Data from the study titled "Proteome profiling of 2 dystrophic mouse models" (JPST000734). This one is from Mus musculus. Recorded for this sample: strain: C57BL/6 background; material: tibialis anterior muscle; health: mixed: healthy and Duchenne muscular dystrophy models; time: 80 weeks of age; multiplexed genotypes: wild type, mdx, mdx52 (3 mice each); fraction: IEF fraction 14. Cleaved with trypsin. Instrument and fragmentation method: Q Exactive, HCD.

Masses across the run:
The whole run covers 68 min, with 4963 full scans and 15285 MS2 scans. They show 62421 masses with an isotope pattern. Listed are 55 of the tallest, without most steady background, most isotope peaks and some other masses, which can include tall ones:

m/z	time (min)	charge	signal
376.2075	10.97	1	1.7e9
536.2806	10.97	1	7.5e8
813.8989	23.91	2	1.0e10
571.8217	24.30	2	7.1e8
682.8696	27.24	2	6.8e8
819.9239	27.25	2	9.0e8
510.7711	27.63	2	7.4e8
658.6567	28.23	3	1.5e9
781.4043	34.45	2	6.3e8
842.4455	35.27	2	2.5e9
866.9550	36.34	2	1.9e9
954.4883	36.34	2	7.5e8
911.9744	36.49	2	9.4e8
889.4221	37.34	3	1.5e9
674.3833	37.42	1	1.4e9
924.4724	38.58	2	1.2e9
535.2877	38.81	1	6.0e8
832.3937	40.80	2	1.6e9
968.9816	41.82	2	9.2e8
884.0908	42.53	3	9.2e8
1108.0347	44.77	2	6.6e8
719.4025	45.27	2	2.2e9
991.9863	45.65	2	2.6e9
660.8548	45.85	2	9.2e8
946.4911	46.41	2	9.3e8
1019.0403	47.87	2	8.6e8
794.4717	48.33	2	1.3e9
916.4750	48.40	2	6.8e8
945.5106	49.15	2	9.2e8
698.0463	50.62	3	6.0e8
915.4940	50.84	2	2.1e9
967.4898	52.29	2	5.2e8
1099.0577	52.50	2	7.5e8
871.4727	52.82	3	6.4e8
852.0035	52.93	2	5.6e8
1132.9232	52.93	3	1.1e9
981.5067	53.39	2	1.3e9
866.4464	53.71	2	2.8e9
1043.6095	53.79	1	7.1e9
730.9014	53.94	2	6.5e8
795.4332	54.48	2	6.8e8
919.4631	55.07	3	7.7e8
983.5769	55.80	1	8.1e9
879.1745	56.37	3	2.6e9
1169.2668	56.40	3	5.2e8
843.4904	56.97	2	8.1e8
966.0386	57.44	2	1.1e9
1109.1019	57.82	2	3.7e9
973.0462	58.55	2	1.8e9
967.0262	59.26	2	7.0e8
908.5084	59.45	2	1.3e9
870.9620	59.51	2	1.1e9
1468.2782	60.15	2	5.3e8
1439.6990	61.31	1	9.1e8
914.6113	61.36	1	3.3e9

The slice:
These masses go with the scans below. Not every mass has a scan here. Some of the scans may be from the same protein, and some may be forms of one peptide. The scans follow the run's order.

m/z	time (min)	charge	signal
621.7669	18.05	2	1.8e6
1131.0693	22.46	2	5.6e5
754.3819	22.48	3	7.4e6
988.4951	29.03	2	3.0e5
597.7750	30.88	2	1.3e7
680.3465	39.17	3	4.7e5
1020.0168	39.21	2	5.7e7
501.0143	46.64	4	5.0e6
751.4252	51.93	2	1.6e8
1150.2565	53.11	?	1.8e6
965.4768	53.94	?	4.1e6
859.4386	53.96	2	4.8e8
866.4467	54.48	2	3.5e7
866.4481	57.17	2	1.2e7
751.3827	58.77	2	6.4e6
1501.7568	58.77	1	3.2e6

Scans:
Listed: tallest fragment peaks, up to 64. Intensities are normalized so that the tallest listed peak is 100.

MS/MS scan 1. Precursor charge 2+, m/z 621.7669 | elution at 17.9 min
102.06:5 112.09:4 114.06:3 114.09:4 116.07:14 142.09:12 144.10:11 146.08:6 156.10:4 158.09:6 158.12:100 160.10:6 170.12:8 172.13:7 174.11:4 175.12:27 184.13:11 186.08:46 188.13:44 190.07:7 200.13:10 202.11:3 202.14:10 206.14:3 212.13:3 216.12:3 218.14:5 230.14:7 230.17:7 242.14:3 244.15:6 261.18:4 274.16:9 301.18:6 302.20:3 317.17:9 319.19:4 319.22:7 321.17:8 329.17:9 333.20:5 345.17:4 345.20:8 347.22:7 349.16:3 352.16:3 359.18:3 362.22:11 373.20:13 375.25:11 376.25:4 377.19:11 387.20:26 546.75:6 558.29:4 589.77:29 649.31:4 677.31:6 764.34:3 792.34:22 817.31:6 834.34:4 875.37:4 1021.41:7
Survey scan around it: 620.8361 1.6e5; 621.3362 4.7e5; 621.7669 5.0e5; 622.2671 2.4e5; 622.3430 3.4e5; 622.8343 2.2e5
First choice: (+229.16)-DW(+31.99)NDM(+15.99)ER
Chance of being right: 0.40
Other possibilities: none in contention
Source protein: Beta-centractin (Actr1b, Q8R5C5) (or a close relative), if the peptide is right
Interpreted peaks: 175.12: y1, 345.20: b1, 677.31: b3, 792.34: b4, 158.09: y1-NH3, 387.20: y3-CH4SO, 834.34: y6-CH4SO, 875.37: b5-CH4SO, 649.31: a3, 764.34: a4, 589.77: prec-CH4SO(2+), 102.06: E immonium, 112.09: R-NH3 immonium, 230.17: whole tag

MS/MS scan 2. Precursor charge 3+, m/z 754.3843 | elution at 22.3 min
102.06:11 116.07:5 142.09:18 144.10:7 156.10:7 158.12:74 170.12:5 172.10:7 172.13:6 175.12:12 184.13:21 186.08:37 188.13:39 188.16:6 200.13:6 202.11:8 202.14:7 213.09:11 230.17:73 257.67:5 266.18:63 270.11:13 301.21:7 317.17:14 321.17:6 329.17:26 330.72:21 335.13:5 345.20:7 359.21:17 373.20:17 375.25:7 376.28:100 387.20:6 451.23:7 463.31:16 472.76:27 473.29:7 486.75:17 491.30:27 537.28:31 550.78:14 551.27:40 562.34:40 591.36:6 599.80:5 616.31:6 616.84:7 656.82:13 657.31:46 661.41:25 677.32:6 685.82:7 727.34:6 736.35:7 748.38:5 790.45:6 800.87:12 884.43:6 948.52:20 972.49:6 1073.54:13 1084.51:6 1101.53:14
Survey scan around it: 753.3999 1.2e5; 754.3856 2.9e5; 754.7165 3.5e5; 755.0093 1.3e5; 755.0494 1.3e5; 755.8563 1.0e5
First choice: (+229.16)-Q(+0.98)REEQAEPDGTEVADK(+229.16)
Chance of being right: 0.98
Other possibilities: none in contention
Source protein: Myosin-1 (Myh1, Q5SX40) (or a close relative)
Interpreted peaks: 376.28: y1, 491.30: y2, 562.34: y3, 661.41: y4, 790.45: y5, 948.52: y7, 359.21: b1, 387.20: b4(2+), 451.23: b5(2+), 972.49: b6, 486.75: b6(2+), 1101.53: b7, 551.27: b7(2+), 599.80: b8(2+), 657.31: b9(2+), 685.82: b10(2+), 736.35: b11(2+), 800.87: b12(2+), 473.29: y2-H2O, 884.43: b5-NH3, 1084.51: b7-NH3, 727.34: b11-H2O(2+), 1073.54: a7, 748.38: prec-H2O(3+), 270.11: PDG internal, 102.06: E immonium, 230.17: whole tag

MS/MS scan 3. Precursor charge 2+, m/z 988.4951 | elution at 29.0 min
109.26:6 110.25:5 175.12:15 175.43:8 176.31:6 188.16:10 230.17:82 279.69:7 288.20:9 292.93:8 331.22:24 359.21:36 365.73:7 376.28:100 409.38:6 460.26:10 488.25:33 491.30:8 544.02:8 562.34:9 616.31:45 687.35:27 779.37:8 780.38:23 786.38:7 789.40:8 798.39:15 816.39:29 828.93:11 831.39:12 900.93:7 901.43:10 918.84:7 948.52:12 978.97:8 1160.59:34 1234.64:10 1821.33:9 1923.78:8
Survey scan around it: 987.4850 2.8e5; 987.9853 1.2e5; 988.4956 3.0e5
Compared with scan 2, this peptide measures about 285.16 Da lighter. Shared peaks include scan 2's y1, y2, y3 and y7. Shifted by that mass: that scan's b6 to 687.35 (b4 here), b7 to 816.39 (b5 here).
First choice: (+229.16)-EEQAEPDGTEVADK(+229.16)
Chance of being right: 0.99
Other possibilities: none in contention
Source protein: Myosin-1 (Myh1, Q5SX40) (or a close relative)
Interpreted peaks: 376.28: y1, 491.30: y2, 562.34: y3, 948.52: y7, 1160.59: y9, 359.21: b1, 488.25: b2, 616.31: b3, 687.35: b4, 816.39: b5, 798.39: b5-H2O, 331.22: a1, 460.26: a2, 230.17: whole tag

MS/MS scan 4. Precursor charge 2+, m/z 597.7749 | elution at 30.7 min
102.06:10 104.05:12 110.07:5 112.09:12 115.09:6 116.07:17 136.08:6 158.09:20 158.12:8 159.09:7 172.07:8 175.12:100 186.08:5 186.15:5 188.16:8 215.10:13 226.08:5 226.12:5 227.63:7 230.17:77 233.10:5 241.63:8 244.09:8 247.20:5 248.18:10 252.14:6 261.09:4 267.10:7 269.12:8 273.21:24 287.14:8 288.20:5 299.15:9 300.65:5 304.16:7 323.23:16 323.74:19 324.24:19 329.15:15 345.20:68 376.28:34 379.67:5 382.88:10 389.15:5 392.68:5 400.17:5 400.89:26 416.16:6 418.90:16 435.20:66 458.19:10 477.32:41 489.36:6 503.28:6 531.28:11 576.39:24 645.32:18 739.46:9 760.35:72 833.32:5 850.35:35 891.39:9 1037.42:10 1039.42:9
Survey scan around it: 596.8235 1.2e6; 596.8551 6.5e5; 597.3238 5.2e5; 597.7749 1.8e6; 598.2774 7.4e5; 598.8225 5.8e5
First choice: (+229.16)-DWNDMER
Chance of being right: 0.99
Other possibilities: none in contention
Source protein: Beta-centractin (Actr1b, Q8R5C5) (or a close relative)
Interpreted peaks: 175.12: y1, 304.16: y2, 435.20: y3, 850.35: y6, 345.20: b1, 531.28: b2, 645.32: b3, 760.35: b4, 891.39: b5, 158.09: y1-NH3, 287.14: y2-NH3, 833.32: y6-NH3, 503.28: a2, 233.10: ME-CO internal, 261.09: ME internal, 416.16: WND internal, 102.06: E immonium, 104.05: M immonium, 112.09: R-NH3 immonium, 159.09: W immonium, 230.17: whole tag

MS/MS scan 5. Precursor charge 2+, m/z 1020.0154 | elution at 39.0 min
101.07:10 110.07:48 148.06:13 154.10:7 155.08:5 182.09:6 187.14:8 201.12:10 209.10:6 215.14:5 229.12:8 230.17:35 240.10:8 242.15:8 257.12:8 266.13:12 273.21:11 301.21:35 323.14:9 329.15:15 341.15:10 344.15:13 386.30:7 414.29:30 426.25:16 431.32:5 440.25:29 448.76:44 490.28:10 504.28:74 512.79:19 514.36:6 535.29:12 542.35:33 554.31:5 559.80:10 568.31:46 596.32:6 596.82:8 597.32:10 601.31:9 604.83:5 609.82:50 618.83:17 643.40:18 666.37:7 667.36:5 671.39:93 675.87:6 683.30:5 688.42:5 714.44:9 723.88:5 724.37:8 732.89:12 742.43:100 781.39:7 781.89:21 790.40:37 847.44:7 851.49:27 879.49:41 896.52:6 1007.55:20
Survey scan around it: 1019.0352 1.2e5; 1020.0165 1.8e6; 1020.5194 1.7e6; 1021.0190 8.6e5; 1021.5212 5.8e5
First choice: (+229.16)-ALQEAHQQTLDDLQAE
Chance of being right: 0.99
Other possibilities: none in contention
Source protein: Myosin-1 (Myh1, Q5SX40) (or a close relative)
Interpreted peaks: 148.06: y1, 301.21: b1, 414.29: b2, 542.35: b3, 671.39: b4, 742.43: b5, 879.49: b6, 1007.55: b7, 568.31: b8(2+), 618.83: b9(2+), 732.89: b11(2+), 790.40: b12(2+), 329.15: y3-H2O, 559.80: b8-NH3(2+), 609.82: b9-H2O(2+), 666.37: b10-H2O(2+), 723.88: b11-H2O(2+), 724.37: b11-NH3(2+), 781.39: b12-H2O(2+), 781.89: b12-NH3(2+), 273.21: a1, 386.30: a2, 514.36: a3, 643.40: a4, 714.44: a5, 851.49: a6, 187.14: TL-CO internal, 201.12: LD-CO internal, 209.10: AH internal, 215.14: TL internal, 229.12: LD internal, 242.15: LQ internal, 257.12: QQ internal, 266.13: HQ internal, 344.15: LDD internal, 101.07: Q immonium, 110.07: H immonium, 230.17: whole tag

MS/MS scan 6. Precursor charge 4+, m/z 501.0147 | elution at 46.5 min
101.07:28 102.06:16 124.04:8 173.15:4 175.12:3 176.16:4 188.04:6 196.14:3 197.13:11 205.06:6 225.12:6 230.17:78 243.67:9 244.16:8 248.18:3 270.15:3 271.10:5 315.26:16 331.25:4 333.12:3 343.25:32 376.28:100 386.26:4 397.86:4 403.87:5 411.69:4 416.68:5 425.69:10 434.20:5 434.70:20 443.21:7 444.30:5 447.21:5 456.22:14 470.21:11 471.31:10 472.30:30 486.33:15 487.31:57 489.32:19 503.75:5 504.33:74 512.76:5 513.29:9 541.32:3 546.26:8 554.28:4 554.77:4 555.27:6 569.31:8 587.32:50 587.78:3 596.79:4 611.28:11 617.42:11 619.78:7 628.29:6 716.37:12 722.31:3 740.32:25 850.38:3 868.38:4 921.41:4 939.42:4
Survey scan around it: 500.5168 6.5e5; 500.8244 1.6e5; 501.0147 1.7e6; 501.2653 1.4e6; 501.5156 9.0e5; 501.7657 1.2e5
First choice: (+229.16)-IEDEQALGM(+15.99)QLQK(+229.16) + an aluminium ion in place of three protons (+23.958 Da) (site open)
Chance of being right: 0.90
Other possibilities: none in contention
Source protein: Myosin-1 (Myh1, Q5SX40) (or a close relative)
Interpreted peaks: 376.28: y1, 504.33: y2, 617.42: y3, 343.25: b1, 472.30: b2, 611.28: b3, 740.32: b4, 868.38: b5, 939.42: b6, 486.33: y2-H2O, 487.31: y2-NH3, 244.16: y2-NH3(2+), 722.31: b4-H2O, 850.38: b5-H2O, 921.41: b6-H2O, 315.26: a1, 444.30: a2, 205.06: GM(+15.99) internal, 333.12: GM(+15.99)Q internal, 101.07: Q immonium, 102.06: E immonium, 230.17: whole tag

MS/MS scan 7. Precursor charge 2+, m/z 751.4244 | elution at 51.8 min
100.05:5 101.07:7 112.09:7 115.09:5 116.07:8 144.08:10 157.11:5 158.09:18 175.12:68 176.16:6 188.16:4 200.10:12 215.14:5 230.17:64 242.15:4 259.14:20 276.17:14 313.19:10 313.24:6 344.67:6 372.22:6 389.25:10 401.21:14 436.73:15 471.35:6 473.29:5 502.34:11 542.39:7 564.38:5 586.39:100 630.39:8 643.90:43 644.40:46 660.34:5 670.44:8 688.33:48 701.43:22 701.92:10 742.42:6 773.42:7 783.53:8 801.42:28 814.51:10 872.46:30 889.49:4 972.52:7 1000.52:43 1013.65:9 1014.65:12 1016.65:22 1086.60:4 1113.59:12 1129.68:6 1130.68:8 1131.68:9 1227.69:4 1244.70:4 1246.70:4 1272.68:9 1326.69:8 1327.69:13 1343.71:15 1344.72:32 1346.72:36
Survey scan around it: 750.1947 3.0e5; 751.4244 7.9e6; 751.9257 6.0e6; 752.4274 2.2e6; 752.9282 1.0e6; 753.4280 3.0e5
First choice: (+229.16)-DDK(+100.02)LAQLITR
Chance of being right: 0.90
Other possibilities: none in contention
Source protein: Myosin-1 (Myh1, Q5SX40) (or a close relative)
Interpreted peaks: 175.12: y1, 276.17: y2, 389.25: y3, 502.34: y4, 630.39: y5, 701.43: y6, 814.51: y7, 688.33: b3, 801.42: b4, 872.46: b5, 436.73: b5(2+), 1000.52: b6, 1113.59: b7, 157.11: y1-H2O, 158.09: y1-NH3, 259.14: y2-NH3, 372.22: y3-NH3, 660.34: a3, 773.42: a4, 972.52: a6, 742.42: prec-H2O(2+), 313.19: LAQ internal, 101.07: Q immonium, 112.09: R-NH3 immonium, 230.17: whole tag

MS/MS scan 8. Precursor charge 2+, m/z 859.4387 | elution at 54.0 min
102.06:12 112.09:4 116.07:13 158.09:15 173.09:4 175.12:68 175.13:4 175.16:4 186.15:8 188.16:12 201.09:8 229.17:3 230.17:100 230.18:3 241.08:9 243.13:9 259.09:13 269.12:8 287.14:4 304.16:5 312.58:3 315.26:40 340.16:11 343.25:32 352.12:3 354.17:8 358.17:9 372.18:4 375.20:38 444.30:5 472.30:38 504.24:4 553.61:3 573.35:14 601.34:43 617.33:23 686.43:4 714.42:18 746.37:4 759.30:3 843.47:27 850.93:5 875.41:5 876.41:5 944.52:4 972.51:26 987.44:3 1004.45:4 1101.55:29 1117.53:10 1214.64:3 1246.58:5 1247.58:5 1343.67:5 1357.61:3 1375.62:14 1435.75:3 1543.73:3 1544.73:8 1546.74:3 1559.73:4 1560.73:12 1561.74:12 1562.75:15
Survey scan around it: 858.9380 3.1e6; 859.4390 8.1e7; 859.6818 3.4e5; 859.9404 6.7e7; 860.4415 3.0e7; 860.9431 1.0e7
First choice: (+229.16)-IEELEEEIEAER
Chance of being right: 0.50
Other possibilities: (+229.16)-IEELEEELEAER [0.50]
The sequence fits with Ile and with Leu.
Source protein: Myosin-1 (Myh1, Q5SX40) (or a close relative)
Interpreted peaks (top candidate): 175.12: y1, 304.16: y2, 375.20: y3, 504.24: y4, 617.33: y5, 746.37: y6, 875.41: y7, 1004.45: y8, 1117.53: y9, 1246.58: y10, 1375.62: y11, 343.25: b1, 472.30: b2, 601.34: b3, 714.42: b4, 843.47: b5, 972.51: b6, 1101.55: b7, 1214.64: b8, 1343.67: b9, 158.09: y1-NH3, 287.14: y2-NH3, 358.17: y3-NH3, 1357.61: y11-H2O, 315.26: a1, 444.30: a2, 573.35: a3, 686.43: a4, 944.52: a6, 850.93: prec-NH3(2+), 173.09: EA-CO internal, 201.09: EA internal, 241.08: EE-H2O internal, 243.13: EL internal, 259.09: EE internal, 354.17: EEL-H2O internal, 372.18: EEL internal, 102.06: E immonium, 112.09: R-NH3 immonium, 230.17: whole tag, 876.41: y7 13C, 1247.58: y10 13C

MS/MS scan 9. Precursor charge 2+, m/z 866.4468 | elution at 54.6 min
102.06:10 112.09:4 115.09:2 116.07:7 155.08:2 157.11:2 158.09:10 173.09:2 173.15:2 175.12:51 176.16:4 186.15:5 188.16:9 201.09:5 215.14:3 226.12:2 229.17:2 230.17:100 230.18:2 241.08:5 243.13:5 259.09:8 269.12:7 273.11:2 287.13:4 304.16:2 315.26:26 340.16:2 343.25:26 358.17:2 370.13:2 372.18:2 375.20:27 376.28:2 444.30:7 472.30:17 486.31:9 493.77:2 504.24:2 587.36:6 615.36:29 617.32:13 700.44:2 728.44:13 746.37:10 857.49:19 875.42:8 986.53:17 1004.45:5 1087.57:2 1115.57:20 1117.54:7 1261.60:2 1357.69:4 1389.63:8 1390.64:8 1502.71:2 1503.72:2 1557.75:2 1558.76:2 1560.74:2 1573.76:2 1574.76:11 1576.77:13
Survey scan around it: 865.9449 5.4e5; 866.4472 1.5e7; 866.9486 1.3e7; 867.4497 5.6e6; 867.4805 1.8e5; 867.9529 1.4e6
First choice: (+229.16)-IEE(+14.02)LEEEIEAER
Chance of being right: 0.35
Other possibilities: (+229.16)-IEE(+14.02)LEEELEAER [0.35]; (+229.16)-IE(+14.02)ELEEEIEAER [0.20]
Source protein: Myosin-1 (Myh1, Q5SX40) (or a close relative)
Interpreted peaks (top candidate): 175.12: y1, 304.16: y2, 375.20: y3, 504.24: y4, 617.32: y5, 746.37: y6, 875.42: y7, 1004.45: y8, 1117.54: y9, 1389.63: y11, 343.25: b1, 472.30: b2, 615.36: b3, 728.44: b4, 857.49: b5, 986.53: b6, 1115.57: b7, 1357.69: b9, 157.11: y1-H2O, 158.09: y1-NH3, 287.13: y2-NH3, 358.17: y3-NH3, 315.26: a1, 444.30: a2, 587.36: a3, 700.44: a4, 1087.57: a7, 173.09: EA-CO internal, 201.09: EA internal, 215.14: LE-CO internal, 241.08: EE-H2O internal, 243.13: LE internal, 259.09: EE internal, 273.11: EE(+14.02) internal, 372.18: LEE internal, 102.06: E immonium, 112.09: R-NH3 immonium, 230.17: whole tag, 1390.64: y11 13C

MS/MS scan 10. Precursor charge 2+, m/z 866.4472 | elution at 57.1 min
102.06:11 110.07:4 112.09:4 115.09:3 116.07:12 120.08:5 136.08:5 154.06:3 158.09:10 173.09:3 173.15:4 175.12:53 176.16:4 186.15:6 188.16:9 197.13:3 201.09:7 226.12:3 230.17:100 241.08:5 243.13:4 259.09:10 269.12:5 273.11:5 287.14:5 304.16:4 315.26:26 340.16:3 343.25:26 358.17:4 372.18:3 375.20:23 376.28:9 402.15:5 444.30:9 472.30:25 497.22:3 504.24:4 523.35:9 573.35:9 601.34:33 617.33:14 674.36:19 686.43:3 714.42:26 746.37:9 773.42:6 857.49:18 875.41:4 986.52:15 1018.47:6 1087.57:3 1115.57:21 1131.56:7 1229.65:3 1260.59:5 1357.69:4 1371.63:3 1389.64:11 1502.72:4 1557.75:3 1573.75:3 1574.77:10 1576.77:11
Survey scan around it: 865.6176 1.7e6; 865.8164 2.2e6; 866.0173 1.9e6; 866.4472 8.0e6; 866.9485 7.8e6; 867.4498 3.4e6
First choice: (+229.16)-IEELE(+14.02)EEIEAER
Chance of being right: 0.45
Other possibilities: (+229.16)-IEELE(+14.02)EELEAER [0.45]
The sequence fits with Ile and with Leu.
Source protein: Myosin-1 (Myh1, Q5SX40) (or a close relative)
Interpreted peaks (top candidate): 175.12: y1, 304.16: y2, 375.20: y3, 504.24: y4, 617.33: y5, 746.37: y6, 875.41: y7, 1018.47: y8, 1131.56: y9, 1260.59: y10, 1389.64: y11, 343.25: b1, 472.30: b2, 601.34: b3, 714.42: b4, 857.49: b5, 986.52: b6, 1115.57: b7, 1357.69: b9, 158.09: y1-NH3, 287.14: y2-NH3, 358.17: y3-NH3, 1371.63: y11-H2O, 315.26: a1, 444.30: a2, 573.35: a3, 686.43: a4, 1087.57: a7, 173.09: EA-CO internal, 201.09: EA internal, 241.08: EE-H2O internal, 243.13: EL internal, 259.09: EE internal, 273.11: E(+14.02)E internal, 372.18: EEL internal, 402.15: E(+14.02)EE internal, 102.06: E immonium, 112.09: R-NH3 immonium, 230.17: whole tag

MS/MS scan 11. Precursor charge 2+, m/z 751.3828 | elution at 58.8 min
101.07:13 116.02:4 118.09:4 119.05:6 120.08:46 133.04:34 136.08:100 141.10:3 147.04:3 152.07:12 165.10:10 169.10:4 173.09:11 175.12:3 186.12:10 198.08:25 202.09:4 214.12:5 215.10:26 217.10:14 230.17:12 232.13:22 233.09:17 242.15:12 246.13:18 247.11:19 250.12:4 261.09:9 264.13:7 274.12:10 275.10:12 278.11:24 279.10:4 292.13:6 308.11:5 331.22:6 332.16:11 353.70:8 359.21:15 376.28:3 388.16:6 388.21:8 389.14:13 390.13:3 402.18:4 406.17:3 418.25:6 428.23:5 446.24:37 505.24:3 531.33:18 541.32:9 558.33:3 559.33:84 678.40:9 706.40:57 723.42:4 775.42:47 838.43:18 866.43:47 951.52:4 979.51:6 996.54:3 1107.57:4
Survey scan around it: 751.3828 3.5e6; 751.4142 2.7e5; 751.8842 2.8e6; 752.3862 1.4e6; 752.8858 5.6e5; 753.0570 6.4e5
First choice: (+229.16)-ESIFC(+57.02)IQYNV
Chance of being right: 0.99
Other possibilities: none in contention
Source protein: Myosin-1 (Myh1, Q5SX40) (or a close relative)
Interpreted peaks: 118.09: y1, 232.13: y2, 359.21: b1, 446.24: b2, 559.33: b3, 706.40: b4, 866.43: b5, 979.51: b6, 1107.57: b7, 214.12: y2-H2O, 215.10: y2-NH3, 505.24: y4-H2O, 428.23: b2-H2O, 541.32: b3-H2O, 331.22: a1, 418.25: a2, 531.33: a3, 678.40: a4, 838.43: a5, 951.52: a6, 242.15: IQ internal, 246.13: C(+57.02)I-CO internal, 250.12: YN-CO internal, 264.13: QY-CO internal, 274.12: C(+57.02)I internal, 278.11: YN internal, 292.13: QY internal, 308.11: FC(+57.02) internal, 402.18: C(+57.02)IQ internal, 406.17: QYN internal, 101.07: Q immonium, 120.08: F immonium, 133.04: C(cam) immonium, 136.08: Y immonium, 230.17: whole tag

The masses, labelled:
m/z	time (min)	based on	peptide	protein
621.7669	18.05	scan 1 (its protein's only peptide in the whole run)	(+229.16)-DW(+31.99)NDM(+15.99)ER (only a guess)	Actr1b (or a close relative), if the peptide is right (rests on one peptide)
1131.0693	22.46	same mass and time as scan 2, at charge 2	(+229.16)-Q(+0.98)REEQAEPDGTEVADK(+229.16)	Myh1 (or a close relative)
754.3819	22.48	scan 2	(+229.16)-Q(+0.98)REEQAEPDGTEVADK(+229.16)	Myh1 (or a close relative)
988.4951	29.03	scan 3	(+229.16)-EEQAEPDGTEVADK(+229.16)	Myh1 (or a close relative)
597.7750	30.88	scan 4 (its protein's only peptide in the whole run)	(+229.16)-DWNDMER	Actr1b (or a close relative) (rests on one peptide)
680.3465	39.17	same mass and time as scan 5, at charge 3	(+229.16)-ALQEAHQQTLDDLQAE	Myh1 (or a close relative)
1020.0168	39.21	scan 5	(+229.16)-ALQEAHQQTLDDLQAE	Myh1 (or a close relative)
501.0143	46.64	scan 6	(+229.16)-IEDEQALGM(+15.99)QLQK(+229.16) with an aluminium ion in place of three protons (+23.958 Da) (unlocalised)	Myh1 (or a close relative)
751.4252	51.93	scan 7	(+229.16)-DDK(+100.02)LAQLITR	Myh1 (or a close relative)
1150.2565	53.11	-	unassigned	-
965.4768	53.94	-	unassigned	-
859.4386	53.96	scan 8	(+229.16)-IEELEEEIEAER (I or L uncertain)	Myh1 (or a close relative)
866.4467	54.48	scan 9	(+229.16)-IEE(+14.02)LEEEIEAER (site uncertain)	Myh1 (or a close relative)
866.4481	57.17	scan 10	(+229.16)-IEELE(+14.02)EEIEAER (I or L uncertain)	Myh1 (or a close relative)
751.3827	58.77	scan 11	(+229.16)-ESIFC(+57.02)IQYNV	Myh1 (or a close relative)
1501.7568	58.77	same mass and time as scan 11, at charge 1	(+229.16)-ESIFC(+57.02)IQYNV	Myh1 (or a close relative)

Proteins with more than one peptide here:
- Scans 2, 3, 5, 6, 7, 8, 9, 10 and 11: 7 peptides of Myosin-1 (Myh1, Q5SX40). These scans cover residues 371-386, 785-794, 816-825, 1005-1020, 1101-1113 and 1122-1133 of its 1942 residues. Each could also come from a close relative.